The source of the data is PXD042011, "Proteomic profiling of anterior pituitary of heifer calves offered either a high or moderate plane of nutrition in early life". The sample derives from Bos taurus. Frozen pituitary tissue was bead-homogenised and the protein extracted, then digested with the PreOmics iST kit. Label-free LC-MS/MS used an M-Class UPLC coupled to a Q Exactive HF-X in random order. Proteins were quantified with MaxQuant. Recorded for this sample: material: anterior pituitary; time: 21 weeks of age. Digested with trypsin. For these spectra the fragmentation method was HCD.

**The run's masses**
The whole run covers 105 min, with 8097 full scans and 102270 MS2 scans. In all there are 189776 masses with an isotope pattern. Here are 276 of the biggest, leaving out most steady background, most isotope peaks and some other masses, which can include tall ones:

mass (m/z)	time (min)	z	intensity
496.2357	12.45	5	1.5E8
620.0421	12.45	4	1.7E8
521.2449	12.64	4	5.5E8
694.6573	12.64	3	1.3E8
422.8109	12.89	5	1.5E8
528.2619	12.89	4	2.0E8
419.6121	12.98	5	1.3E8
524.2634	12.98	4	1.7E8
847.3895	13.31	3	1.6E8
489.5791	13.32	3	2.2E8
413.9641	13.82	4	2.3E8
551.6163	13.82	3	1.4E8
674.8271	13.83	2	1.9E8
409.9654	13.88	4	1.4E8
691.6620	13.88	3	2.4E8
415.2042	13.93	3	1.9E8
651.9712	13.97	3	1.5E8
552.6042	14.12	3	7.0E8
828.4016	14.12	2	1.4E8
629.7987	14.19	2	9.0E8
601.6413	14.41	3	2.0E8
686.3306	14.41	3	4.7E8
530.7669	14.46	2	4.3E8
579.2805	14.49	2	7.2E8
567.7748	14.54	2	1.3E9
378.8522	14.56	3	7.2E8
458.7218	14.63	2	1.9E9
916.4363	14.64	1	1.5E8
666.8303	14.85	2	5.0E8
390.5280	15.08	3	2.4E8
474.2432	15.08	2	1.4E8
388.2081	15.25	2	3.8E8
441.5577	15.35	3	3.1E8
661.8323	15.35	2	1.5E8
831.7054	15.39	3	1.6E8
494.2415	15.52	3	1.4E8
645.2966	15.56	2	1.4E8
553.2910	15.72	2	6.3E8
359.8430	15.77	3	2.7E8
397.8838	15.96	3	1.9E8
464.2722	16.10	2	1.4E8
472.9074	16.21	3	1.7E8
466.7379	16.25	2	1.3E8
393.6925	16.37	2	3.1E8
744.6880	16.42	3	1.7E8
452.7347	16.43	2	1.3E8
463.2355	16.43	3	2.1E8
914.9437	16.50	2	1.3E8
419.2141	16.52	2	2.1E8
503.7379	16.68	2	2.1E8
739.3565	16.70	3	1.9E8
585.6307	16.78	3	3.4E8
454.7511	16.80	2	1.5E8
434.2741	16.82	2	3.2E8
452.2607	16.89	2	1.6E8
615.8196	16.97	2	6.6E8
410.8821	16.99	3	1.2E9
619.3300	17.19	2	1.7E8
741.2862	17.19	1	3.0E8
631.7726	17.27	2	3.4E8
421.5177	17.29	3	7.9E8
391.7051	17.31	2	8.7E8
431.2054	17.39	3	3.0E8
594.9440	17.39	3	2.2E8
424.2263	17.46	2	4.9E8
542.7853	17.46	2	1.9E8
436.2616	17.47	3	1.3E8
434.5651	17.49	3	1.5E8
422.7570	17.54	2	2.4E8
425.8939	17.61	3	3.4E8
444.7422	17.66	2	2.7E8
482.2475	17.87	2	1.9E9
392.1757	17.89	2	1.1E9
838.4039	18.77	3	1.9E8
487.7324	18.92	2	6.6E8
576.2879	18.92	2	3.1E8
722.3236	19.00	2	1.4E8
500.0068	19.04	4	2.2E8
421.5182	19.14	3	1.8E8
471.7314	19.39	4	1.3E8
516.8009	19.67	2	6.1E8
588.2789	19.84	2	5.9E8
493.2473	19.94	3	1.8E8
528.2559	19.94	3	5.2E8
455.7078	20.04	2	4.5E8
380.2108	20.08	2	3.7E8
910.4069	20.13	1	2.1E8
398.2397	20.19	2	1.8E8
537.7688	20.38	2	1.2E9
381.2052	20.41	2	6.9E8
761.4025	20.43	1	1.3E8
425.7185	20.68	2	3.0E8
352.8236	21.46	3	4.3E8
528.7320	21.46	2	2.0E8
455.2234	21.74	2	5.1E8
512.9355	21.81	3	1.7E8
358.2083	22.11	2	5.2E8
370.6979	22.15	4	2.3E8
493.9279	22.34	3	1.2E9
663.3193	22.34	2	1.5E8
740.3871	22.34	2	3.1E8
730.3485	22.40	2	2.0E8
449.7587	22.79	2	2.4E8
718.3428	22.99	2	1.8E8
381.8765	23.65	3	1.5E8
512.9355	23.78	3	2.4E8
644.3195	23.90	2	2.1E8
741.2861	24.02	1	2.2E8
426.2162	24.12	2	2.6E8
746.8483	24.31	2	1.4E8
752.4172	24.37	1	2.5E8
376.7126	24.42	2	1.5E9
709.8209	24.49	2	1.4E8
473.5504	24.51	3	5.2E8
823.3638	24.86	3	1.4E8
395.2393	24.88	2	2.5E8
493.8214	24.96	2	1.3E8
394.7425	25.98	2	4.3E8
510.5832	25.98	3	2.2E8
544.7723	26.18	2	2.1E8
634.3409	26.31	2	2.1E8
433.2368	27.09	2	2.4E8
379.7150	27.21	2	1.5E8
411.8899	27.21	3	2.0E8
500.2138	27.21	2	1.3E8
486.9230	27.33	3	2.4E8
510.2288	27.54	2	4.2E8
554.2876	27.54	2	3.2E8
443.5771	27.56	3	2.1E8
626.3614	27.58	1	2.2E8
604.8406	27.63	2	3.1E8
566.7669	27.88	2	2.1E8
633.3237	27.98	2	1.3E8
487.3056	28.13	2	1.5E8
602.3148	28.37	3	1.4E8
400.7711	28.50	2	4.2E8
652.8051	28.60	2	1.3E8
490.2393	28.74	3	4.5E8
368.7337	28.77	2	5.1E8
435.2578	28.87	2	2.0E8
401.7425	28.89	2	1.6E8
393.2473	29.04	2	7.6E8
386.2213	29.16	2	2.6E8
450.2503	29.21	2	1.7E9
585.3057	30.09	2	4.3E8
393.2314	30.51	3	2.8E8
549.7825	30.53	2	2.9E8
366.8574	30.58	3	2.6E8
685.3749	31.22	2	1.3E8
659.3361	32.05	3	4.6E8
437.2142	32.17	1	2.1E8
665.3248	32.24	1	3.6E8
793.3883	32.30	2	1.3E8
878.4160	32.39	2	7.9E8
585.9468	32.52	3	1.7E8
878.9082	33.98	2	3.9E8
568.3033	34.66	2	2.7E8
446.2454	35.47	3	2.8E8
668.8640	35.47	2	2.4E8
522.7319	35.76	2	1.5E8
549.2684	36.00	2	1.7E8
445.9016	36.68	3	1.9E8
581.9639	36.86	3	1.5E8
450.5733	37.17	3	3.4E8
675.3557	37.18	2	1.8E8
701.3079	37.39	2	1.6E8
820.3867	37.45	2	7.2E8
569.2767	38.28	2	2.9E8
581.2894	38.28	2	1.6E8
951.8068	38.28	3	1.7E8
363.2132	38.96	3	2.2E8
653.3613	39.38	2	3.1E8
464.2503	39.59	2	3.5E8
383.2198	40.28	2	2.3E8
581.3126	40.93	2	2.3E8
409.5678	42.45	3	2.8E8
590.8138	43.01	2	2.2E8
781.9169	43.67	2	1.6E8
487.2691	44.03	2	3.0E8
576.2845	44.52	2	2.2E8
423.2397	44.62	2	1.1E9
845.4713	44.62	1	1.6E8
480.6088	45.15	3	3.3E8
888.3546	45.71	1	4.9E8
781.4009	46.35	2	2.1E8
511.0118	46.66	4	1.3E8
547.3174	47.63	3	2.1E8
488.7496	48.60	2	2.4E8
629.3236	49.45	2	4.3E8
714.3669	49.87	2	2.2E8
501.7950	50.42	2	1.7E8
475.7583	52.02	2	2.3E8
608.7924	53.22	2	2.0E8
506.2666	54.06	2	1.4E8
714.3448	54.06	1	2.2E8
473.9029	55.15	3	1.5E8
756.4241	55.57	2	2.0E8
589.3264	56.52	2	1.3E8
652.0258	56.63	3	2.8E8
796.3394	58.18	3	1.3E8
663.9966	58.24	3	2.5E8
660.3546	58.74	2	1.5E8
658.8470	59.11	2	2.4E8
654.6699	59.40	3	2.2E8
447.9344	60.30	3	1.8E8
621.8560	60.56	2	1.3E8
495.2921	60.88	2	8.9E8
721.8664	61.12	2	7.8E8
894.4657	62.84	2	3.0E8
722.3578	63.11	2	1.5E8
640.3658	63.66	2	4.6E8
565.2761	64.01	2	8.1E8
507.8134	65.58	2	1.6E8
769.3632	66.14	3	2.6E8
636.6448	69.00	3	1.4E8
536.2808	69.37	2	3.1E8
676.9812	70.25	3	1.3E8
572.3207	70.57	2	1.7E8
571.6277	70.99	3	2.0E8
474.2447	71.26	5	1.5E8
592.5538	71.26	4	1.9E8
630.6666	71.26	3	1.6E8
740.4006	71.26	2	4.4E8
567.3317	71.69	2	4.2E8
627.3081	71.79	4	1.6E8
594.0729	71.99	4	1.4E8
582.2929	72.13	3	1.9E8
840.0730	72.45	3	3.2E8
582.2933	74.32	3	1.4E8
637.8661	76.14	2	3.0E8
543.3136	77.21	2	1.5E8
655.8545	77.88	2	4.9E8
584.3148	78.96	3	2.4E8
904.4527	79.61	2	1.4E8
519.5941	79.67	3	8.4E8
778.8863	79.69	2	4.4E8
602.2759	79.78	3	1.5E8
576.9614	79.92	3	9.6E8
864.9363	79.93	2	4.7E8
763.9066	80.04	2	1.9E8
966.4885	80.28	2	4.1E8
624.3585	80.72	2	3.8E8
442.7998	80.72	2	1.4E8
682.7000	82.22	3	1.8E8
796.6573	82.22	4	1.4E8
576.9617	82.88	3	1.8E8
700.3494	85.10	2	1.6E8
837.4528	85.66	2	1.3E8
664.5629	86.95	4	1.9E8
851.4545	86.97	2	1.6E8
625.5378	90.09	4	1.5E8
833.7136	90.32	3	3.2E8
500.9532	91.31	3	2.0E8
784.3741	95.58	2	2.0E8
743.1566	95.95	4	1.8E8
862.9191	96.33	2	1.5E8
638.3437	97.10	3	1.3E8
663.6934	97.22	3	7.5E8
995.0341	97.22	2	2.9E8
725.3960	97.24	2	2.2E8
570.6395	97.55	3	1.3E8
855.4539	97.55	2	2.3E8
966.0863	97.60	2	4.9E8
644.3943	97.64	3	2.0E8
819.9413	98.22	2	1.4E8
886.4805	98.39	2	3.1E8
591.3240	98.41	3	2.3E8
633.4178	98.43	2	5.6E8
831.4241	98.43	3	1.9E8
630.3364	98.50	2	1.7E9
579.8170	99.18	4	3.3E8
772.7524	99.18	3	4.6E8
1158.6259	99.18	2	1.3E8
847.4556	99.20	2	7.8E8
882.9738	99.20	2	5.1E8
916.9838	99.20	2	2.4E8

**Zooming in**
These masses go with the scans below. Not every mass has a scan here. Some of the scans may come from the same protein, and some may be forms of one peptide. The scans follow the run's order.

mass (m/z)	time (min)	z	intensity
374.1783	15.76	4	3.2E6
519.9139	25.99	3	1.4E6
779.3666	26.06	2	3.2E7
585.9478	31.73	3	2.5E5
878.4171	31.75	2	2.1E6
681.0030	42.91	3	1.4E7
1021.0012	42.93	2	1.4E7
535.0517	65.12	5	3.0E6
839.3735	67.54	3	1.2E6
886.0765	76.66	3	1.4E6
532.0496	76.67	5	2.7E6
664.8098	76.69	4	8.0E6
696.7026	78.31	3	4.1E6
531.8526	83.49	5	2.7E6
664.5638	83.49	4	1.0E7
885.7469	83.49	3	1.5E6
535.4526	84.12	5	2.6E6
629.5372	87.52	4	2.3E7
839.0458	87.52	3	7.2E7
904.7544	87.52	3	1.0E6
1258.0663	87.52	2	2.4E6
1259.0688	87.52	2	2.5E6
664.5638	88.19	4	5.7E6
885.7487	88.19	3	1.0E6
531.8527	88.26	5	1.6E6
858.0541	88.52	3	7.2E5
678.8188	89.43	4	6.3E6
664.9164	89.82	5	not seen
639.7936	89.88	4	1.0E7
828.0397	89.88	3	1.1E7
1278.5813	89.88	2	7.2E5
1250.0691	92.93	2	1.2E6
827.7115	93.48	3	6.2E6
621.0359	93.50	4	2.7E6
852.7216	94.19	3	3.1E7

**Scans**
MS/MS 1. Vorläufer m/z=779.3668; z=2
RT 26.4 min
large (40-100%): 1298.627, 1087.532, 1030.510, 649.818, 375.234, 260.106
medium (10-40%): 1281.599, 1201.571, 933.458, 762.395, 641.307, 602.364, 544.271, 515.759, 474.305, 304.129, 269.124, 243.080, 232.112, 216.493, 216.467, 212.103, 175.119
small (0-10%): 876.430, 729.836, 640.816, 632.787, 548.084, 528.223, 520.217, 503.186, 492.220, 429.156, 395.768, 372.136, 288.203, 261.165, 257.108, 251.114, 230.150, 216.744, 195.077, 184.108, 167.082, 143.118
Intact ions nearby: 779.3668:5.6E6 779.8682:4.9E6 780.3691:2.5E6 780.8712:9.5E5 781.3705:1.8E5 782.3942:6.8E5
Interpreted peaks: 175.119 is y1 +R; 288.203 is y2 +L; 375.234 is y3 +S; 474.305 is y4 +V; 602.364 is y5 +Q; 762.395 is y6 +C[+57.0215]; 876.430 is y7 +N; 933.458 is y8 +G; 1030.510 is y9 +P; 515.759 is y9^2; 1087.532 is y10 +G; 544.271 is y10^2; 1201.571 is y11 +N; 1298.627 is y12 +P; 649.818 is y12^2; 729.836 is y13^2 +C[+57.0215]; 260.106 is b2 +VC[+57.0215]; 528.223 is b5 +PNG; 1281.599 is y12-NH3; 640.816 is y12-H2O^2; 641.307 is y12-NH3^2; 232.112 is a2; 184.108 is int. PN-CO; 212.103 is int. PN; 269.124 is int. PNG; 372.136 is int. C[+57.0215]PN; 429.156 is int. C[+57.0215]PNG
Possible sequences:
1. VC[+57.0215]PNGPGNC[+57.0215]QVSLR 99%
Protein: Prolactin (PRL, P01239)

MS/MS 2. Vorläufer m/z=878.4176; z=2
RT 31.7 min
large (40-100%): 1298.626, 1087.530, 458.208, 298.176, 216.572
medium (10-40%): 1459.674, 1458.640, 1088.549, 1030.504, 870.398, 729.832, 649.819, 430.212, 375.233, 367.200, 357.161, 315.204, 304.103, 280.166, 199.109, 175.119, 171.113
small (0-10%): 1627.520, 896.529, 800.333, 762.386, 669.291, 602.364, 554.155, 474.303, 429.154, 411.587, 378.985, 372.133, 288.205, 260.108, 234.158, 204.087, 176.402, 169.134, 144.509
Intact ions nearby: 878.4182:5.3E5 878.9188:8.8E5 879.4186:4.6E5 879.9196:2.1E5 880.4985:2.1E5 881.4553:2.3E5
Against scan 1, this peptide measures about 198.10 Da heavier. The peaks in common include scan 1's y4, y5, y6, y9, y10, y12, y12^2 and y13^2. Moved by the same mass: that scan's b2 to 458.208 (b4 here).
Interpreted peaks: 175.119 is y1 +R; 288.205 is y2 +L; 375.233 is y3 +S; 474.303 is y4 +V; 602.364 is y5 +Q; 762.386 is y6 +C[+57.0215]; 1030.504 is y9 +PGN; 1087.530 is y10 +G; 1298.626 is y12 +PN; 649.819 is y12^2; 1458.640 is y13 +C[+57.0215]; 729.832 is y13^2; 199.109 is b2 +TP; 298.176 is b3 +V; 458.208 is b4 +C[+57.0215]; 669.291 is b6 +PN; 280.166 is b3-H2O; 171.113 is a2; 430.212 is a4; 260.108 is int. VC[+57.0215]; 357.161 is int. PVC[+57.0215]; 372.133 is int. C[+57.0215]PN; 429.154 is int. C[+57.0215]PNG
Possible sequences:
1. TPVC[+57.0215]PNGPGNC[+57.0215]QVSLR 99%
Protein: Prolactin (PRL, P01239)

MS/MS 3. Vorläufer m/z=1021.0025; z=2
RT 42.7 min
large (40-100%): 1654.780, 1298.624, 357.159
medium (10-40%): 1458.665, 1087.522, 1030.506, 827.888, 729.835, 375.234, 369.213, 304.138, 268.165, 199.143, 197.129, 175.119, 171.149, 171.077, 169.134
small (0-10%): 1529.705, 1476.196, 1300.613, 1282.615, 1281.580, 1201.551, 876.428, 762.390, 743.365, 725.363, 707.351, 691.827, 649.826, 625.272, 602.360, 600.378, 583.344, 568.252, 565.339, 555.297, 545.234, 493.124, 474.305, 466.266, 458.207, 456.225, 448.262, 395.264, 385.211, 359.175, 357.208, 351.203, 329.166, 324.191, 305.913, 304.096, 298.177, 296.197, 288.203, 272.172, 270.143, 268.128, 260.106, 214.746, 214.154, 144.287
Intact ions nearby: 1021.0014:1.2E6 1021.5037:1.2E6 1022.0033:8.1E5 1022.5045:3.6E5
Against scan 2, this peptide measures about 285.17 Da heavier. Recurring here: that scan's y5, y6, y9, y10, y12, y12^2, y13 and y13^2. Shifted by that mass: that scan's b3 to 583.344 (b6 here), b4 to 743.365 (b7 here).
Interpreted peaks: 175.119 is y1 +R; 288.203 is y2 +L; 375.234 is y3 +S; 474.305 is y4 +V; 602.360 is y5 +Q; 762.390 is y6 +C[+57.0215]; 876.428 is y7 +N; 1030.506 is y9 +PG; 1087.522 is y10 +G; 1201.551 is y11 +N; 1298.624 is y12 +P; 649.826 is y12^2; 1458.665 is y13 +C[+57.0215]; 729.835 is y13^2; 1654.780 is y15 +PV; 827.888 is y15^2; 199.143 is b2 +VV; 583.344 is b6; 743.365 is b7 +C[+57.0215]; 1281.580 is y12-NH3; 268.165 is b3-H2O; 369.213 is b4-H2O; 466.266 is b5-H2O; 565.339 is b6-H2O; 725.363 is b7-H2O; 171.149 is a2; 169.134 is int. PV-CO; 197.129 is int. PV; 260.106 is int. VC[+57.0215]; 298.177 is int. TPV; 357.159 is int. PVC[+57.0215]; 458.207 is int. TPVC[+57.0215]; 568.252 is int. PVC[+57.0215]PN; 625.272 is int. PVC[+57.0215]PNG
Possible sequences:
1. VVSTPVC[+57.0215]PNGPGNC[+57.0215]QVSLR 99%
Protein: Prolactin (PRL, P01239)

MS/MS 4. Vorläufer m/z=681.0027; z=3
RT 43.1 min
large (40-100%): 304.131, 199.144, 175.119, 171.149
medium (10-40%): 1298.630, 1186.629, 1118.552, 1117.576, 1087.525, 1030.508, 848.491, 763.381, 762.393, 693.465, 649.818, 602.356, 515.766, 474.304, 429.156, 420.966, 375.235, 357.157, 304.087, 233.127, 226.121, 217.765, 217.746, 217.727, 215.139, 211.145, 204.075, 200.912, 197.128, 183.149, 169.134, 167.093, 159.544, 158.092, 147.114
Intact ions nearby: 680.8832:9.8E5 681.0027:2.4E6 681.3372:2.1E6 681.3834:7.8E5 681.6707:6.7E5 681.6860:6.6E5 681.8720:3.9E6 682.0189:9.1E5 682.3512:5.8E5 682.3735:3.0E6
Same neutral mass as scan 3, in a different charge state and at about the same time. Recurring here: that scan's y3, y4, y5, y6, y9, y10, y12 and y12^2.
Interpreted peaks: 175.119 is y1 +R; 375.235 is y3 +SL; 474.304 is y4 +V; 602.356 is y5 +Q; 762.393 is y6 +C[+57.0215]; 1030.508 is y9 +PGN; 1087.525 is y10 +G; 1298.630 is y12 +PN; 649.818 is y12^2; 199.144 is b2 +VV; 158.092 is y1-NH3; 171.149 is a2; 169.134 is int. PV-CO; 197.128 is int. PV; 357.157 is int. PVC[+57.0215]; 429.156 is int. C[+57.0215]PNG
Possible sequences:
1. VVSTPVC[+57.0215]PNGPGNC[+57.0215]QVSLR 99%
Protein: Prolactin (PRL, P01239)

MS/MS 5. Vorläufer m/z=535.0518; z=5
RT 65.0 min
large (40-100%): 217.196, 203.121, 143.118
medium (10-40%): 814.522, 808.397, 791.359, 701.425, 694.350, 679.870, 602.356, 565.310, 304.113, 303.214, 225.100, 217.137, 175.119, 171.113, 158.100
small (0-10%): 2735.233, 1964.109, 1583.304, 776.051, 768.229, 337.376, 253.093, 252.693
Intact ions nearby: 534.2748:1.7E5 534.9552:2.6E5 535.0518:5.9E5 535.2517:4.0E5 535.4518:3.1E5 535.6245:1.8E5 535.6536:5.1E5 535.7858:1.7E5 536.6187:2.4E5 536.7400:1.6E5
Interpreted peaks: 175.119 is y1 +R; 303.214 is y2 +K; 565.310 is y4 +FD; 694.350 is y5 +E; 808.397 is y6 +N; 171.113 is b2 +AV; 143.118 is a2; 304.113 is int. SSE
Possible sequences:
1. AVM[+15.9949]VSHYIHDLSSEMFNEFDKR 45%
2. AVMVSHYIHDLSSEM[+15.9949]FNEFDKR 45%
Too few site-determining ions to place the modification firmly.
Protein: Prolactin (PRL, P01239)

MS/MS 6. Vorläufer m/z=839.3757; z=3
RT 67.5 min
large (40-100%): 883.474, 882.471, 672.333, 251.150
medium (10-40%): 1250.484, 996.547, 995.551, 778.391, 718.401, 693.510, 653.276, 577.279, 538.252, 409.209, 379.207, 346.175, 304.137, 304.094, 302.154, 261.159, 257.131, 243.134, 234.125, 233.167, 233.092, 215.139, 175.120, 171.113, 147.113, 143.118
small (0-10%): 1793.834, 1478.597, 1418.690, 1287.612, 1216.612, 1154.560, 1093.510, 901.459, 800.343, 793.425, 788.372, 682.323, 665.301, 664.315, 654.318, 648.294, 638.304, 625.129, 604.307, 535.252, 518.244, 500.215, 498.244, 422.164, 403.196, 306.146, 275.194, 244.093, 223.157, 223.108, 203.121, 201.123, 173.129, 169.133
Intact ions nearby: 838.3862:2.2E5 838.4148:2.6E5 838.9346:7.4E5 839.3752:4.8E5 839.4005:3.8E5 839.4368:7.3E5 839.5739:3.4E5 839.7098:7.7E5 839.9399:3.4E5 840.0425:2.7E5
Interpreted peaks: 147.113 is y1 +K; 409.209 is y3 +FD; 538.252 is y4 +E; 653.276 is y5 +N[+0.9840]; 800.343 is y6 +F; 1250.484 is y10; 1478.597 is y12 +DL; 171.113 is b2 +AV; 302.154 is b3 +M; 788.372 is b7; 901.459 is b8 +I; 577.279 is b10^2 +HD; 143.118 is a2
Possible sequences:
1. AVMVSHYIHDLSSEM[+15.9949]FN[+0.9840]EFDK 99%
Protein: Prolactin (PRL, P01239)

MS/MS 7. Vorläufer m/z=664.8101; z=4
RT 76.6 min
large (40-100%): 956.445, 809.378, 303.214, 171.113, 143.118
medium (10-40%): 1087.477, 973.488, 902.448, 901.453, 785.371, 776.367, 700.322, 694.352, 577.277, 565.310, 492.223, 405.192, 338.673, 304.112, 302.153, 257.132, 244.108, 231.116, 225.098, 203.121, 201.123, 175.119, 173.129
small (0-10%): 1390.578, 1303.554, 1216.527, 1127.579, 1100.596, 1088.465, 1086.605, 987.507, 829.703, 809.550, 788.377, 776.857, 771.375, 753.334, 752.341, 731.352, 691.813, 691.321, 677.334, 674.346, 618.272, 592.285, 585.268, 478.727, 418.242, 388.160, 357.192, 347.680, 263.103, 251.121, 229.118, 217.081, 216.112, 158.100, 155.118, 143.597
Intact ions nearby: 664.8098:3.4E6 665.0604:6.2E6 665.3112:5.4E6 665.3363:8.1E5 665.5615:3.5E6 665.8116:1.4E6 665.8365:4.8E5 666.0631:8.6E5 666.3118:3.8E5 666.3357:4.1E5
Against scan 6, the neutral mass is about 140.11 Da heavier. Shared peaks include scan 6's b2, b3, b7, b8 and b10^2.
Interpreted peaks: 175.119 is y1 +R; 303.214 is y2 +K; 418.242 is y3 +D; 565.310 is y4 +F; 694.352 is y5 +E; 347.680 is y5^2; 809.378 is y6 +N[+0.9840]; 405.192 is y6^2; 956.445 is y7 +F; 478.727 is y7^2; 1087.477 is y8 +M; 1216.527 is y9 +E; 1303.554 is y10 +S; 752.341 is y12^2 +LS; 171.113 is b2 +AV; 302.153 is b3 +M; 788.377 is b7; 901.453 is b8 +I; 577.277 is b10^2 +HD; 677.334 is b12^2 +LS; 785.371 is b14^2 +SE; 143.597 is y2-NH3^2; 338.673 is y5-H2O^2; 776.367 is b14-H2O^2; 143.118 is a2; 173.129 is int. LS-CO; 201.123 is int. LS; 203.121 is int. VM-CO; 217.081 is int. SE; 225.098 is int. SH; 229.118 is int. DL; 231.116 is int. VM; 263.103 is int. FN[+0.9840]; 304.112 is int. SSE; 388.160 is int. SHY
Possible sequences:
1. AVMVSHYIHDLSSEMFN[+0.9840]EFDKR 99%
Protein: Prolactin (PRL, P01239)

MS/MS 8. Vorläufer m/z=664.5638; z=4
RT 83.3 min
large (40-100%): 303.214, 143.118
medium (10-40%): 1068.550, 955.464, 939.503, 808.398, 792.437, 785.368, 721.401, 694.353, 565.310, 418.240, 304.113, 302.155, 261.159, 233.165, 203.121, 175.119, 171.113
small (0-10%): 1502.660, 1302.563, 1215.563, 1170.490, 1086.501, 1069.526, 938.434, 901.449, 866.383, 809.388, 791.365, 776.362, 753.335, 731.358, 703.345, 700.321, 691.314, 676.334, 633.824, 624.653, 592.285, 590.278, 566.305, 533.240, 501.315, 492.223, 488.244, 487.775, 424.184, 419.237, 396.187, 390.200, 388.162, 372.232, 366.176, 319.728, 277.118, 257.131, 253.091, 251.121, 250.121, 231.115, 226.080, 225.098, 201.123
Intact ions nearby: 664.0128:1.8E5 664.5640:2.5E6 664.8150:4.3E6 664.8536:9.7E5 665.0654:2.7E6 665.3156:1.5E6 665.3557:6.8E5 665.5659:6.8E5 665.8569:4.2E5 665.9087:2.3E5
Against scan 7, the neutral mass is about 0.99 Da lighter. Shared peaks include that scan's b3, b8, b14^2, y1, y2, y3, y4 and y5. Shifted by that mass: scan 7's y6 to 808.398, y7 to 955.464, y8 to 1086.501, y9 to 1215.563, y10 to 1302.563.
Interpreted peaks: 175.119 is y1 +R; 303.214 is y2 +K; 418.240 is y3 +D; 565.310 is y4 +F; 694.353 is y5 +E; 808.398 is y6 +N; 955.464 is y7 +F; 1086.501 is y8 +M; 1215.563 is y9 +E; 1302.563 is y10 +S; 171.113 is b2 +AV; 302.155 is b3 +M; 901.449 is b8; 633.824 is b11^2 +HDL; 785.368 is b14^2 +SSE; 676.334 is y5-H2O; 791.365 is y6-NH3; 396.187 is y6-NH3^2; 938.434 is y7-NH3; 776.362 is b14-H2O^2; 143.118 is a2; 201.123 is int. LS; 203.121 is int. VM-CO; 225.098 is int. SH; 231.115 is int. VM; 253.091 is int. HD; 277.118 is int. EF; 304.113 is int. SSE; 366.176 is int. IHD; 388.162 is int. SHY
Possible sequences:
1. AVMVSHYIHDLSSEMFNEFDKR 99%
Protein: Prolactin (PRL, P01239)
Probable second peptide in the scan: LFEFAGYNVLR/2 at m/z 664.85, with 261.159 is b2; 390.200 is b3; 501.315 is y4; 721.401 is y6; 792.437 is y7; 939.503 is y8; 1068.550 is y9

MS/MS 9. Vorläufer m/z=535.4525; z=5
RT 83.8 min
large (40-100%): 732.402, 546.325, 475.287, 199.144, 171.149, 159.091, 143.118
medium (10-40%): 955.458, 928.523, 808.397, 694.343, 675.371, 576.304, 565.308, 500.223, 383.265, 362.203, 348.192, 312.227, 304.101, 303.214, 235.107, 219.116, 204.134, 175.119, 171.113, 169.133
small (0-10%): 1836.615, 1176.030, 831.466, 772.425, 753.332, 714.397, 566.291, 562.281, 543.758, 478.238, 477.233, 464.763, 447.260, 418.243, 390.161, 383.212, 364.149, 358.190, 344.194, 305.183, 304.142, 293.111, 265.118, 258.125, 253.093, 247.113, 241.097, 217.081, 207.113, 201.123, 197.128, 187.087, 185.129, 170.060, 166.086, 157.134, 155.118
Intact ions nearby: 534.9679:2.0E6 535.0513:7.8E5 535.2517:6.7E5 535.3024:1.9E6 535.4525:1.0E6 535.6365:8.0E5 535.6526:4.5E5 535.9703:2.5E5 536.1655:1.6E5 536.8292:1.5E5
Interpreted peaks: 175.119 is y1 +R; 303.214 is y2 +K; 418.243 is y3 +D; 565.308 is y4 +F; 694.343 is y5 +E; 808.397 is y6 +N; 955.458 is y7 +F; 478.238 is y7^2; 543.758 is y8^2 +M; 171.113 is b2 +AV; 1176.030 is b20-H2O^2; 143.118 is a2
Possible sequences:
1. AVM[+15.9949]VSHYIHDLSSEMFNEFDKR isolated at M+2 55%
2. AVMVSHYIHDLSSEM[+15.9949]FNEFDKR isolated at M+2 25%
3. AVMVSH[+15.9949]YIHDLSSEMFNEFDKR isolated at M+2 5%
4. AVMVSHYIH[+15.9949]DLSSEMFNEFDKR isolated at M+2 5%
Too few site-determining ions to place the modification firmly.
Protein: Prolactin (PRL, P01239)

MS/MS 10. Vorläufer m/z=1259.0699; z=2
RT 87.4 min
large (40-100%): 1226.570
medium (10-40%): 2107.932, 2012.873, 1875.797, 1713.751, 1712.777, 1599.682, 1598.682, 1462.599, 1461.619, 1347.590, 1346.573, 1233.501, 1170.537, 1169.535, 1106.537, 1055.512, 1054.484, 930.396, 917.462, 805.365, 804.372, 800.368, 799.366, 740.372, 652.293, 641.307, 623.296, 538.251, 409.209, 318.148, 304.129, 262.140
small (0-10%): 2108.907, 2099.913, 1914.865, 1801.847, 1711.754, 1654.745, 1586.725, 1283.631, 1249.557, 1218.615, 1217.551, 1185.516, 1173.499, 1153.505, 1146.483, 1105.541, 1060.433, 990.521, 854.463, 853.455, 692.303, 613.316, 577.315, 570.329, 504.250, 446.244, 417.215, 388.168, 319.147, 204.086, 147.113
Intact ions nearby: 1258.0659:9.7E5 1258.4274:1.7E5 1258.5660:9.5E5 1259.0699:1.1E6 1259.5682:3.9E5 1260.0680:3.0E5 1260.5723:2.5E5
Interpreted peaks: 147.113 is y1 +K; 262.140 is y2 +D; 409.209 is y3 +F; 538.251 is y4 +E; 652.293 is y5 +N; 799.366 is y6 +F; 930.396 is y7 +M; 1146.483 is y9 +SE; 1233.501 is y10 +S; 1461.619 is y12 +DL; 1598.682 is y13 +H; 1711.754 is y14 +I; 318.148 is b3 +AVM[+15.9949]; 417.215 is b4 +V; 504.250 is b5 +S; 641.307 is b6 +H; 804.372 is b7 +Y; 917.462 is b8 +I; 1169.535 is b10 +HD; 623.296 is b6-H2O; 740.372 is b7-CH4SO; 853.455 is b8-CH4SO; 990.521 is b9-CH4SO; 1105.541 is b10-CH4SO; 613.316 is a6; 1249.557 is p-NH3^2; 800.368 is y6 isotope; 854.463 is b8-CH4SO isotope; 1106.537 is b10-CH4SO isotope; 1170.537 is b10 isotope; 1599.682 is y13 isotope
Possible sequences:
1. AVM[+15.9949]VSHYIHDLSSEMFNEFDK isolated at M+2 99%
Protein: Prolactin (PRL, P01239)

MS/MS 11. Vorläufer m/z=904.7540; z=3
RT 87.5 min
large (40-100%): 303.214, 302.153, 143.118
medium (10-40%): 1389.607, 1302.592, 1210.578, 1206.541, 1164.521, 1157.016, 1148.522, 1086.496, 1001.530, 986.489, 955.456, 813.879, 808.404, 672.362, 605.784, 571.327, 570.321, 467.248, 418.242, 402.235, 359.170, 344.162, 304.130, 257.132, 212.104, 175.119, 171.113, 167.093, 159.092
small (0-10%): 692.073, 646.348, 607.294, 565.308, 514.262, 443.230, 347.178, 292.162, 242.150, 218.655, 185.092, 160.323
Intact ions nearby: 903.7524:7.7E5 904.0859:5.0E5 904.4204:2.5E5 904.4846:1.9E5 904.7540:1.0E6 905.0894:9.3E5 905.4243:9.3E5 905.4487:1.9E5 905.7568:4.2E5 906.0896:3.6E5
Interpreted peaks: 175.119 is y1 +R; 303.214 is y2 +K; 418.242 is y3 +D; 565.308 is y4 +F; 808.404 is y6 +NE; 955.456 is y7 +F; 1086.496 is y8 +M; 1302.592 is y10 +SE; 1389.607 is y11 +S; 171.113 is b2 +AV; 302.153 is b3 +M; 1210.578 is b10; 605.784 is b10^2; 813.879 is b14^2; 607.294 is b6-H2O; 143.118 is a2
Possible sequences:
1. AVMVSHYIH[+57.0215]DLSSEMFNEFDKR 35%
2. AVMVSH[+57.0215]YIHDLSSEMFNEFDKR 20%
3. AVMVSHYIHD[+57.0215]LSSEMFNEFDKR 5%
Too few site-determining ions to place the modification firmly.
Protein: Prolactin (PRL, P01239), if the peptide is right

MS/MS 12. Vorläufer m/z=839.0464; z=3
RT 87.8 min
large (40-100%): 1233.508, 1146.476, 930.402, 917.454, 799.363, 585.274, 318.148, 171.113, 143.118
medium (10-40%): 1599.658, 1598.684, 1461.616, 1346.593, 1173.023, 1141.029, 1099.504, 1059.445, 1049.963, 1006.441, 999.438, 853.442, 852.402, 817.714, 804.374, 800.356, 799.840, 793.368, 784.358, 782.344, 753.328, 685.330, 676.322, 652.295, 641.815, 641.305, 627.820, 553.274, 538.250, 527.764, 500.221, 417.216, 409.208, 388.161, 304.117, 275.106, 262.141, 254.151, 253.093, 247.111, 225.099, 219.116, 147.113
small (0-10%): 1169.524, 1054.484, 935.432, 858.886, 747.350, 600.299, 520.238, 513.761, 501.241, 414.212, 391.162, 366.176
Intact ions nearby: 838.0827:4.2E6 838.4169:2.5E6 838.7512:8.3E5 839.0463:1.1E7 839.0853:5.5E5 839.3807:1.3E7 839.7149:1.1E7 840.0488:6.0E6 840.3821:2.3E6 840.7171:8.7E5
Against scan 6, this peptide measures about 0.99 Da lighter. Shared peaks include scan 6's b2, y1, y3 and y4. Shifted by that mass: scan 6's y5 to 652.295, y6 to 799.363.
Interpreted peaks: 147.113 is y1 +K; 262.141 is y2 +D; 409.208 is y3 +F; 538.250 is y4 +E; 652.295 is y5 +N; 799.363 is y6 +F; 930.402 is y7 +M; 1059.445 is y8 +E; 1146.476 is y9 +S; 1233.508 is y10 +S; 1346.593 is y11 +L; 1461.616 is y12 +D; 1598.684 is y13 +H; 799.840 is y13^2; 1006.441 is y16^2 +HYI; 1049.963 is y17^2 +S; 1099.504 is y18^2 +V; 1173.023 is y19^2 +M[+15.9949]; 171.113 is b2 +AV; 318.148 is b3 +M[+15.9949]; 417.216 is b4 +V; 641.305 is b6 +SH; 804.374 is b7 +Y; 917.454 is b8 +I; 527.764 is b9^2 +H; 585.274 is b10^2 +D; 641.815 is b11^2 +L; 685.330 is b12^2 +S; 793.368 is b14^2 +SE; 858.886 is b15^2 +M; 520.238 is y4-H2O; 782.344 is y6-NH3; 254.151 is b3-CH4SO; 676.322 is b12-H2O^2; 784.358 is b14-H2O^2; 143.118 is a2; 817.714 is p-CH4SO^3; 219.116 is int. VM[+15.9949]-CO; 225.099 is int. SH; 247.111 is int. VM[+15.9949]; 253.093 is int. HD; 366.176 is int. IHD; 388.161 is int. SHY; 391.162 is int. FNE; 414.212 is int. HYI
Possible sequences:
1. AVM[+15.9949]VSHYIHDLSSEMFNEFDK 99%
Protein: Prolactin (PRL, P01239)

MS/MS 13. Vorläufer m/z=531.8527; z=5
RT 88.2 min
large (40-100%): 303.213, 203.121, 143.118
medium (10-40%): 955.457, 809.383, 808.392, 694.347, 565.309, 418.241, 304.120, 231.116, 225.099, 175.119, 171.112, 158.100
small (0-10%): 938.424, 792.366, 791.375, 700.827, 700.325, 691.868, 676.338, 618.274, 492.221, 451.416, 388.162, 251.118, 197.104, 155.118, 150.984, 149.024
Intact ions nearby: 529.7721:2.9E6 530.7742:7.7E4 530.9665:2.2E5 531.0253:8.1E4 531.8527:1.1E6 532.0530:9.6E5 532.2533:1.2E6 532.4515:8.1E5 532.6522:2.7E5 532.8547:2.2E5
The same neutral mass as scan 8, in a different charge state, but 5 min later. Shared peaks include that scan's b2, y1, y2, y3, y4, y5, y6 and y7.
Interpreted peaks: 175.119 is y1 +R; 303.213 is y2 +K; 418.241 is y3 +D; 565.309 is y4 +F; 694.347 is y5 +E; 808.392 is y6 +N; 955.457 is y7 +F; 171.112 is b2 +AV; 676.338 is y5-H2O; 791.375 is y6-NH3; 938.424 is y7-NH3; 143.118 is a2; 197.104 is int. SH-CO; 203.121 is int. VM-CO; 225.099 is int. SH; 231.116 is int. VM; 388.162 is int. SHY
Possible sequences:
1. AVMVSHYIHDLSSEMFNEFDKR 90%
Protein: Prolactin (PRL, P01239)

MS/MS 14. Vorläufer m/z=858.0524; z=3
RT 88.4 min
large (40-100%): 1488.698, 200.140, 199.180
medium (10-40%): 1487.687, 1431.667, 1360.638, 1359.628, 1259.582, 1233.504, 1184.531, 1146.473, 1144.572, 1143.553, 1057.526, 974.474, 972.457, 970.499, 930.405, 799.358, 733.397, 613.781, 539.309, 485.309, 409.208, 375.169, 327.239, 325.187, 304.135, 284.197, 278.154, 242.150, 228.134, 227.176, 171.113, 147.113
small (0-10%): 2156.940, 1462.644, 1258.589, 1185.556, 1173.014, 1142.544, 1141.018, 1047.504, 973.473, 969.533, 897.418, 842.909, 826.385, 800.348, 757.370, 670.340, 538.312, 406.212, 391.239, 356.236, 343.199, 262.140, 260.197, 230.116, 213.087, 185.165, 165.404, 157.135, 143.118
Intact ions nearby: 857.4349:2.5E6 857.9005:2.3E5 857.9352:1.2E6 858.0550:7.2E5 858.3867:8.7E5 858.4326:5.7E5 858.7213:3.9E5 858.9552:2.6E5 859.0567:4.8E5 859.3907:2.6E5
Against scan 12, this peptide measures about 57.02 Da heavier. Shared peaks include that scan's y1, y2, y3, y6, y7, y9, y10 and y19^2. Shifted by that mass, divided by the ion's charge: scan 12's b2 to 228.134, b3 to 375.169, b8 to 974.474, b10^2 to 613.781.
Interpreted peaks: 147.113 is y1 +K; 262.140 is y2 +D; 409.208 is y3 +F; 799.358 is y6 +FNE; 930.405 is y7 +M; 1146.473 is y9 +SE; 1233.504 is y10 +S; 1173.014 is y19^2; 228.134 is b2 +[+57.0215]-AV; 375.169 is b3 +M[+15.9949]; 974.474 is b8; 613.781 is b10^2 +HD; 757.370 is b13^2 +LSS; 1141.018 is y19-CH4SO^2; 200.140 is a2
Possible sequences:
1. [+57.0215]-AVM[+15.9949]VSHYIHDLSSEMFNEFDK 65%
Protein: Prolactin (PRL, P01239), if the peptide is right

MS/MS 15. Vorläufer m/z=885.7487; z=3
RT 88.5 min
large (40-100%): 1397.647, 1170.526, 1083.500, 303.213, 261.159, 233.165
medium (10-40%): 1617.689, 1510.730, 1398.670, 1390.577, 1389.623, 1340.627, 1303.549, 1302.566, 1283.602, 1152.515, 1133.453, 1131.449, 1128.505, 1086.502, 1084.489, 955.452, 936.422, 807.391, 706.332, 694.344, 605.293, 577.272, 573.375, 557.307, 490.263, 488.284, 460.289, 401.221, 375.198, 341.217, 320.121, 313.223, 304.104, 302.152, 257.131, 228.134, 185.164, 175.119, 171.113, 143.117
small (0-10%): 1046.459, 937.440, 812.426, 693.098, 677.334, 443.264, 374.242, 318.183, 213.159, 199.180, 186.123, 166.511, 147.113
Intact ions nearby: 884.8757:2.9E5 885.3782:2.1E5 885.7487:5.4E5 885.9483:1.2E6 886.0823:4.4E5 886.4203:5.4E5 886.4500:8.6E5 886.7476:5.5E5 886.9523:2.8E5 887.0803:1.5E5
Same neutral mass as scan 8, in a different charge state, but 5 min later. Shared peaks include that scan's b2, b3, y1, y2, y5, y7, y8 and y10.
Interpreted peaks: 175.119 is y1 +R; 303.213 is y2 +K; 694.344 is y5 +EFD; 955.452 is y7 +FN; 1086.502 is y8 +M; 1302.566 is y10 +SE; 1389.623 is y11 +S; 1084.489 is y17^2; 171.113 is b2 +AV; 302.152 is b3 +M; 401.221 is b4 +V; 577.272 is b10^2; 677.334 is b12^2 +LS; 937.440 is y7-H2O; 1283.602 is y21-H2O^2; 143.117 is a2
Possible sequences:
1. AVMVSHYIHDLSSEMFNEFDKR 99%
Protein: Prolactin (PRL, P01239)

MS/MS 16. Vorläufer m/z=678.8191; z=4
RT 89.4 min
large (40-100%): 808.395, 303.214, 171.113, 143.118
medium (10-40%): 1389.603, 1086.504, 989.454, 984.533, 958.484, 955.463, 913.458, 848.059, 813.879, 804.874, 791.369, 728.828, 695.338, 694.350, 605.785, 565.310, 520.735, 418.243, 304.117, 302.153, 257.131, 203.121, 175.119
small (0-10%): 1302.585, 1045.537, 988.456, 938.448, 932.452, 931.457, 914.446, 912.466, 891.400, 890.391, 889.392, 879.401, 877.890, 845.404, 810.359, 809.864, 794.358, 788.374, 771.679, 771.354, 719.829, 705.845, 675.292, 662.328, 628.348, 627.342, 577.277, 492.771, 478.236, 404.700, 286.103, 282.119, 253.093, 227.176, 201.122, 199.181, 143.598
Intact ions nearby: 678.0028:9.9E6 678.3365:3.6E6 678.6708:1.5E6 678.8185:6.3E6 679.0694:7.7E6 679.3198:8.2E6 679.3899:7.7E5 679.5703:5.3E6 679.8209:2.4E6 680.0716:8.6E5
Relative to scan 13, the neutral mass is about 57.02 Da heavier. The peaks in common include that scan's b2, y1, y2, y3, y4, y5, y6 and y7.
Interpreted peaks: 175.119 is y1 +R; 303.214 is y2 +K; 418.243 is y3 +D; 565.310 is y4 +F; 694.350 is y5 +E; 808.395 is y6 +N; 404.700 is y6^2; 955.463 is y7 +F; 478.236 is y7^2; 1086.504 is y8 +M; 1302.585 is y10 +SE; 1389.603 is y11 +S; 877.890 is y14^2 +HDL; 771.354 is y18^3; 848.059 is y20^3 +MV; 171.113 is b2 +AV; 302.153 is b3 +M; 845.404 is b7; 958.484 is b8 +I; 605.785 is b10^2 +HD; 662.328 is b11^2 +L; 705.845 is b12^2 +S; 813.879 is b14^2 +SE; 879.401 is b15^2 +M; 143.598 is y2-NH3^2; 791.369 is y6-NH3; 938.448 is y7-NH3; 804.874 is b14-H2O^2; 143.118 is a2; 201.122 is int. LS; 253.093 is int. HD; 282.119 is int. SH[+57.0215]
Possible sequences:
1. AVMVSH[+57.0215]YIHDLSSEMFNEFDKR 65%
Protein: Prolactin (PRL, P01239), if the peptide is right

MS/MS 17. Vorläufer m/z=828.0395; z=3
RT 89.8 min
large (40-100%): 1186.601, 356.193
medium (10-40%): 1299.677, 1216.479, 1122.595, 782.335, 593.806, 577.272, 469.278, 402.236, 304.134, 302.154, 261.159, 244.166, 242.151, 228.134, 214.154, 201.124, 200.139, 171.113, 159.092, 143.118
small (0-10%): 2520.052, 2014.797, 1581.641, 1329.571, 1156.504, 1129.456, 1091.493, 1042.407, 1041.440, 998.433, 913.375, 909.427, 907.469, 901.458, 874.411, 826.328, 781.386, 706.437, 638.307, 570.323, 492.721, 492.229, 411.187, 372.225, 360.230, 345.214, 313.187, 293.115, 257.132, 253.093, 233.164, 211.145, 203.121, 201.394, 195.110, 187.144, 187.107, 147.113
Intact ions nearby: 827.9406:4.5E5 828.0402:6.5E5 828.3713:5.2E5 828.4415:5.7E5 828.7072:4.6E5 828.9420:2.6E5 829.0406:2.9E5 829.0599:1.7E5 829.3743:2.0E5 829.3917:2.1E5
Against scan 12, this peptide measures about 33.02 Da lighter. Shared peaks include scan 12's b2 and y1. Moved by the same mass, divided by the ion's charge: scan 12's y19^2 to 1156.504.
Interpreted peaks: 147.113 is y1 +K; 782.335 is y6; 913.375 is y7 +M; 1042.407 is y8 +E; 1129.456 is y9 +S; 1216.479 is y10 +S; 1329.571 is y11 +L; 1581.641 is y13 +HD; 1041.440 is y17^2; 1156.504 is y19^2 +MV; 171.113 is b2 +AV; 302.154 is b3 +M; 901.458 is b8; 577.272 is b10^2 +HD; 143.118 is a2
Possible sequences:
1. AVMVSHYIHDLSSEMFN[-17.0265]EFDK 70%
Protein: Prolactin (PRL, P01239), if the peptide is right

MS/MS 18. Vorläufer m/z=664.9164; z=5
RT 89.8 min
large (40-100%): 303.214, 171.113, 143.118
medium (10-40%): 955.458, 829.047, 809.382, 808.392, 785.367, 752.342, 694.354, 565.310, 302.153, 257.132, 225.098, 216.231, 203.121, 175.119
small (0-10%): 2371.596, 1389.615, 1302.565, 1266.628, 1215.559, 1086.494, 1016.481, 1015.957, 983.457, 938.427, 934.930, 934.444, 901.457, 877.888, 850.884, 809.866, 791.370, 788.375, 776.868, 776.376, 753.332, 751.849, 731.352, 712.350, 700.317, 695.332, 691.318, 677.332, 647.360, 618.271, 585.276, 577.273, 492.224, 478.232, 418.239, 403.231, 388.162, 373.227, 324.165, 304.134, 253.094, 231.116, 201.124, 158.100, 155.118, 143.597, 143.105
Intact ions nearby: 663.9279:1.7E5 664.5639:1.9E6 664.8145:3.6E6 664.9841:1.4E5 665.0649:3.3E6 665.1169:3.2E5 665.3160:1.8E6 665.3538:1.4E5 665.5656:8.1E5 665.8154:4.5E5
Interpreted peaks: 175.119 is y1 +R; 303.214 is y2 +K; 418.239 is y3 +D; 565.310 is y4 +F; 694.354 is y5 +E; 808.392 is y6 +N; 955.458 is y7 +F; 478.232 is y7^2; 1086.494 is y8 +M; 1215.559 is y9 +E; 1302.565 is y10 +S; 1389.615 is y11 +S; 751.849 is y12^2 +L; 877.888 is y14^2 +HD; 934.444 is y15^2 +I; 1015.957 is y16^2 +Y; 752.342 is y18^3 +SH; 785.367 is y19^3 +V; 324.165 is b5^2; 788.375 is b20^3; 143.597 is y2-NH3^2; 677.332 is y5-NH3; 791.370 is y6-NH3; 938.427 is y7-NH3; 201.124 is a2; 143.118 is int. AV-CO; 171.113 is int. AV; 225.098 is int. SH; 253.094 is int. HD; 388.162 is int. SHY
Possible sequences:
1. DLFDRAVM[+15.9949]VSHYIHDLSSEMFNEFDKR isolated at M+3 95%
Protein: Prolactin (PRL, P01239)

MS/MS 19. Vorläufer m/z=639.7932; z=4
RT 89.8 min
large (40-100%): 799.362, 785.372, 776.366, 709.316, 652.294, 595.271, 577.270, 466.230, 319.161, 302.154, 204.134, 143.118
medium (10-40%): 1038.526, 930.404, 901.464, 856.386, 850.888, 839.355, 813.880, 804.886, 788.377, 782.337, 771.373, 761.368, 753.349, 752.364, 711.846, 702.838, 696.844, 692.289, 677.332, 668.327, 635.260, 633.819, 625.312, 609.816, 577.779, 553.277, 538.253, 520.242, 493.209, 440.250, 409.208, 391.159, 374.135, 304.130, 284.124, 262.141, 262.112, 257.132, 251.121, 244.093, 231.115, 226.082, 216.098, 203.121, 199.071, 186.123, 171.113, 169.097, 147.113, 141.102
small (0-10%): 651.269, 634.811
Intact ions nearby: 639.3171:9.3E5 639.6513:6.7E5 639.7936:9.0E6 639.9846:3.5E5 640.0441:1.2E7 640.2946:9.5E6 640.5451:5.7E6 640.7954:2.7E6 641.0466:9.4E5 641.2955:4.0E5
Interpreted peaks: 204.134 is y1 +K[+57.0215]; 319.161 is y2 +D; 466.230 is y3 +F; 595.271 is y4 +E; 709.316 is y5 +N; 856.386 is y6 +F; 171.113 is b2 +AV; 302.154 is b3 +M; 625.312 is b6 +VSH; 788.377 is b7 +Y; 901.464 is b8 +I; 1038.526 is b9 +H; 577.270 is b10^2 +D; 633.819 is b11^2 +L; 677.332 is b12^2 +S; 785.372 is b14^2 +SE; 850.888 is b15^2 +M; 186.123 is y1-H2O; 692.289 is y5-NH3; 839.355 is y6-NH3; 668.327 is b12-H2O^2; 711.846 is b13-H2O^2; 776.366 is b14-H2O^2; 143.118 is a2; 203.121 is int. VM-CO; 216.098 is int. NE-CO; 226.082 is int. NE-H2O; 231.115 is int. VM; 244.093 is int. NE; 391.159 is int. FNE
Possible sequences:
1. AVMVSHYIHDLSSEMFNEFDK[+57.0215] 40%
2. AVMVSHYIHDLSSE[+57.0215]MFNEFDK 25%
Too few site-determining ions to place the modification firmly.
Protein: Prolactin (PRL, P01239), if the peptide is right

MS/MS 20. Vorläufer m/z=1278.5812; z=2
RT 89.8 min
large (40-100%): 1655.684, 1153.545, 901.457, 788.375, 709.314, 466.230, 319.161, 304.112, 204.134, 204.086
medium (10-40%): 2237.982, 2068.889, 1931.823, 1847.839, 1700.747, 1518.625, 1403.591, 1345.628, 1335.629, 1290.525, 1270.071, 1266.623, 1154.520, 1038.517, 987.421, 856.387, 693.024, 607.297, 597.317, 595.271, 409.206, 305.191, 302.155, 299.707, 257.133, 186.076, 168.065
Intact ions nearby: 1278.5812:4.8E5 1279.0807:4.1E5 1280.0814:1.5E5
Against scan 15, the neutral mass is about 99.08 Da lighter. The peaks in common include scan 15's b3. Moved by the same mass: that scan's y2 to 204.134 (y1 here), y5 to 595.271 (y4 here), y7 to 856.387 (y6 here), y8 to 987.421 (y7 here), y11 to 1290.525 (y10 here).
Interpreted peaks: 204.134 is y1 +K[+57.0215]; 319.161 is y2 +D; 466.230 is y3 +F; 595.271 is y4 +E; 709.314 is y5 +N; 856.387 is y6 +F; 987.421 is y7 +M; 1290.525 is y10 +SSE; 1403.591 is y11 +L; 1518.625 is y12 +D; 1655.684 is y13 +H; 1931.823 is y15 +YI; 2068.889 is y16 +H; 302.155 is b3 +AVM; 788.375 is b7; 901.457 is b8 +I; 1038.517 is b9 +H; 1153.545 is b10 +D; 1266.623 is b11 +L; 1700.747 is b15; 1847.839 is b16 +F; 2237.982 is b19 +NEF; 607.297 is b6-H2O; 1335.629 is b12-H2O; 1270.071 is p-NH3^2; 304.112 is int. SSE
Possible sequences:
1. AVMVSHYIHDLSSEMFNEFDK[+57.0215] 70%
2. AVMVSHYIHDLSSEMFNEFD[+57.0215]K 5%
Too few site-determining ions to place the modification firmly.
Protein: Prolactin (PRL, P01239), if the peptide is right

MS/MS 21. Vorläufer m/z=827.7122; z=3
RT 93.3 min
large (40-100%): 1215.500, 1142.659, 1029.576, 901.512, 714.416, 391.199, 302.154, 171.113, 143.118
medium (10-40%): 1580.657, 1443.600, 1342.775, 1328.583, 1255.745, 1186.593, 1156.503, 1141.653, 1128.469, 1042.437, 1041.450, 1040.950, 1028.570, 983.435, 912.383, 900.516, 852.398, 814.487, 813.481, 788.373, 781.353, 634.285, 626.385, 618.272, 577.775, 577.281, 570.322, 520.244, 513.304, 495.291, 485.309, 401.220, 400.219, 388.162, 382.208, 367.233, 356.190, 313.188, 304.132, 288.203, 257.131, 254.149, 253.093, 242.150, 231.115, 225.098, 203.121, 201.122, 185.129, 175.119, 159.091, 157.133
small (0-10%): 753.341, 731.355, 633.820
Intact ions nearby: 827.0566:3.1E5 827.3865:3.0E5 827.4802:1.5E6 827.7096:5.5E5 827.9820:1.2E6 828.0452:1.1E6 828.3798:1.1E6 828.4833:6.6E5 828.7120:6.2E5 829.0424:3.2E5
Relative to scan 15, this peptide measures about 174.11 Da lighter. Shared peaks include that scan's b2, b3, b4 and b10^2. Shifted by that mass: scan 15's y5 to 520.244 (y4 here), y7 to 781.353 (y6 here), y8 to 912.383 (y7 here), y10 to 1128.469 (y9 here), y11 to 1215.500 (y10 here).
Interpreted peaks: 391.199 is y3 +FD[-18.0106]K; 520.244 is y4 +E; 634.285 is y5 +N; 781.353 is y6 +F; 912.383 is y7 +M; 1041.450 is y8 +E; 1128.469 is y9 +S; 1215.500 is y10 +S; 1328.583 is y11 +L; 1443.600 is y12 +D; 1580.657 is y13 +H; 1040.950 is y17^2; 171.113 is b2 +AV; 302.154 is b3 +M; 401.220 is b4 +V; 788.373 is b7 +SHY; 577.281 is b10^2 +IHD; 633.820 is b11^2 +L; 143.118 is a2; 388.162 is int. SHY
Possible sequences:
1. AVMVSHYIHDLSSEMFNEFD[-18.0106]K 85%
Protein: Prolactin (PRL, P01239)

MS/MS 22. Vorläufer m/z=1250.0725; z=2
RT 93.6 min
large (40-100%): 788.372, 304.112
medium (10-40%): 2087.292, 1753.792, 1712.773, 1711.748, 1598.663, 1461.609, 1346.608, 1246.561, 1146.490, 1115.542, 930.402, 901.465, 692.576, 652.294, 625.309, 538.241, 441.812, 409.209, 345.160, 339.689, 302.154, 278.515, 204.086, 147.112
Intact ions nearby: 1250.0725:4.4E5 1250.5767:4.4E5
Relative to scan 12, the neutral mass is about 15.99 Da lighter. Shared peaks include that scan's y3, y4, y5, y7, y9, y11, y12 and y13. Shifted by that mass: scan 12's b3 to 302.154, b6 to 625.309, b7 to 788.372, b8 to 901.465.
Interpreted peaks: 147.112 is y1 +K; 409.209 is y3 +FD; 538.241 is y4 +E; 652.294 is y5 +N; 930.402 is y7 +MF; 1146.490 is y9 +SE; 1346.608 is y11 +LS; 1461.609 is y12 +D; 1598.663 is y13 +H; 1711.748 is y14 +I; 302.154 is b3 +AVM; 625.309 is b6 +VSH; 788.372 is b7 +Y; 901.465 is b8 +I; 304.112 is int. SSE
Possible sequences:
1. AVMVSHYIHDLSSEMFNEFDK 99%
Protein: Prolactin (PRL, P01239)

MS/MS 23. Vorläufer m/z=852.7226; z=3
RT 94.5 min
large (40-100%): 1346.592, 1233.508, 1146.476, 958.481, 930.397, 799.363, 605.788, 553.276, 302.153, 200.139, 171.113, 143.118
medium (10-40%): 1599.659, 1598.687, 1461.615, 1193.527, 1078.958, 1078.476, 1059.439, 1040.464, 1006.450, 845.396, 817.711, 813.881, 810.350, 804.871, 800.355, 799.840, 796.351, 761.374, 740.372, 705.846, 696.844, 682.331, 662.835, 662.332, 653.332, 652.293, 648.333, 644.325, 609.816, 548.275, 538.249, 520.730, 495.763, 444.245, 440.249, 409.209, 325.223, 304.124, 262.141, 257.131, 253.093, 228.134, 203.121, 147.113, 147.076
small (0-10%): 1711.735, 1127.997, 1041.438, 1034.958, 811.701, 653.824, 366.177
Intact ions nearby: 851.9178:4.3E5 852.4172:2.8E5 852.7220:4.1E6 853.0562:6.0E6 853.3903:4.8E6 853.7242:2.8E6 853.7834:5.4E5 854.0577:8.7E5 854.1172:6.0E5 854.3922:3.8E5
Compared with scan 22, the neutral mass is about 57.02 Da heavier. The peaks in common include scan 22's y3, y4, y5, y7, y9, y11, y12 and y13. Shifted by that mass: that scan's b6 to 682.331, b7 to 845.396, b8 to 958.481.
Interpreted peaks: 147.113 is y1 +K; 262.141 is y2 +D; 409.209 is y3 +F; 538.249 is y4 +E; 652.293 is y5 +N; 799.363 is y6 +F; 930.397 is y7 +M; 1059.439 is y8 +E; 1146.476 is y9 +S; 1233.508 is y10 +S; 1346.592 is y11 +L; 1461.615 is y12 +D; 1598.687 is y13 +H; 799.840 is y13^2; 1034.958 is y16^2 +H[+57.0215]YI; 1078.476 is y17^2 +S; 1127.997 is y18^2 +V; 1193.527 is y19^2 +M; 171.113 is b2 +AV; 302.153 is b3 +M; 682.331 is b6 +VSH[+57.0215]; 845.396 is b7 +Y; 958.481 is b8 +I; 548.275 is b9^2 +H; 605.788 is b10^2 +D; 662.332 is b11^2 +L; 705.846 is b12^2 +S; 813.881 is b14^2 +SE; 1041.438 is y8-H2O; 653.332 is b11-H2O^2; 696.844 is b12-H2O^2; 804.871 is b14-H2O^2; 143.118 is a2; 253.093 is int. HD; 366.177 is int. IHD; 662.835 is b11^2 isotope
Possible sequences:
1. AVMVSH[+57.0215]YIHDLSSEMFNEFDK 70%
Protein: Prolactin (PRL, P01239), if the peptide is right

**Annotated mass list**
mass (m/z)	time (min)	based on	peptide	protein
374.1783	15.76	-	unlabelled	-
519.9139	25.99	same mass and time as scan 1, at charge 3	VC[+57.0215]PNGPGNC[+57.0215]QVSLR	PRL
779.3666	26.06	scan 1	VC[+57.0215]PNGPGNC[+57.0215]QVSLR	PRL
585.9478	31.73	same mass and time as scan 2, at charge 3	TPVC[+57.0215]PNGPGNC[+57.0215]QVSLR	PRL
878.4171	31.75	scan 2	TPVC[+57.0215]PNGPGNC[+57.0215]QVSLR	PRL
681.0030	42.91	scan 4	VVSTPVC[+57.0215]PNGPGNC[+57.0215]QVSLR	PRL
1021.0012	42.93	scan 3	VVSTPVC[+57.0215]PNGPGNC[+57.0215]QVSLR	PRL
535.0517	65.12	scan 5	AVM[+15.9949]VSHYIHDLSSEMFNEFDKR (site uncertain)	PRL
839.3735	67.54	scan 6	AVMVSHYIHDLSSEM[+15.9949]FN[+0.9840]EFDK	PRL
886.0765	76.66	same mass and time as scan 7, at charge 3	AVMVSHYIHDLSSEMFN[+0.9840]EFDKR	PRL
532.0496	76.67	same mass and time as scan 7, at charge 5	AVMVSHYIHDLSSEMFN[+0.9840]EFDKR	PRL
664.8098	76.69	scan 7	AVMVSHYIHDLSSEMFN[+0.9840]EFDKR	PRL
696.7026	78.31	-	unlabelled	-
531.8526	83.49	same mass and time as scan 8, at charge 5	AVMVSHYIHDLSSEMFNEFDKR	PRL
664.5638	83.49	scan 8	AVMVSHYIHDLSSEMFNEFDKR	PRL
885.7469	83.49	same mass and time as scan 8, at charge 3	AVMVSHYIHDLSSEMFNEFDKR	PRL
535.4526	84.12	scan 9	AVM[+15.9949]VSHYIHDLSSEMFNEFDKR isolated at M+2 (site uncertain)	PRL
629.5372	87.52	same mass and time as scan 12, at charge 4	AVM[+15.9949]VSHYIHDLSSEMFNEFDK	PRL
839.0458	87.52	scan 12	AVM[+15.9949]VSHYIHDLSSEMFNEFDK	PRL
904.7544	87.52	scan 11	AVMVSHYIH[+57.0215]DLSSEMFNEFDKR (only a guess)	PRL, if the peptide is right
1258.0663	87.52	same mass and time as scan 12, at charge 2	AVM[+15.9949]VSHYIHDLSSEMFNEFDK	PRL
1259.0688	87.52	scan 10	AVM[+15.9949]VSHYIHDLSSEMFNEFDK isolated at M+2	PRL
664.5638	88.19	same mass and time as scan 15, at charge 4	AVMVSHYIHDLSSEMFNEFDKR	PRL
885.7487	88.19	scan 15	AVMVSHYIHDLSSEMFNEFDKR	PRL
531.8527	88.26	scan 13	AVMVSHYIHDLSSEMFNEFDKR	PRL
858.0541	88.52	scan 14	[+57.0215]-AVM[+15.9949]VSHYIHDLSSEMFNEFDK (uncertain)	PRL, if the peptide is right
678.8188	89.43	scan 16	AVMVSH[+57.0215]YIHDLSSEMFNEFDKR (uncertain)	PRL, if the peptide is right
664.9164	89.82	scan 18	DLFDRAVM[+15.9949]VSHYIHDLSSEMFNEFDKR isolated at M+3	PRL
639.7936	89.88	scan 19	AVMVSHYIHDLSSEMFNEFDK[+57.0215] (only a guess)	PRL, if the peptide is right
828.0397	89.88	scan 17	AVMVSHYIHDLSSEMFN[-17.0265]EFDK (uncertain)	PRL, if the peptide is right
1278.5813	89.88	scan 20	AVMVSHYIHDLSSEMFNEFDK[+57.0215] (uncertain)	PRL, if the peptide is right
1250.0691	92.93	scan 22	AVMVSHYIHDLSSEMFNEFDK	PRL
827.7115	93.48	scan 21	AVMVSHYIHDLSSEMFNEFD[-18.0106]K	PRL
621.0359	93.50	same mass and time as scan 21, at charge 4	AVMVSHYIHDLSSEMFNEFD[-18.0106]K	PRL
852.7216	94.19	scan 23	AVMVSH[+57.0215]YIHDLSSEMFNEFDK (uncertain)	PRL, if the peptide is right

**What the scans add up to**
- Scans 1, 2, 3, 4, 5, 6, 7, 8, 9, 10, 12, 13, 15, 18, 21 and 22: 6 peptides of Prolactin (PRL, P01239). These scans cover residues 28-73 of its 229 residues. Scans 11, 14, 16, 17, 19, 20 and 23 may belong here too.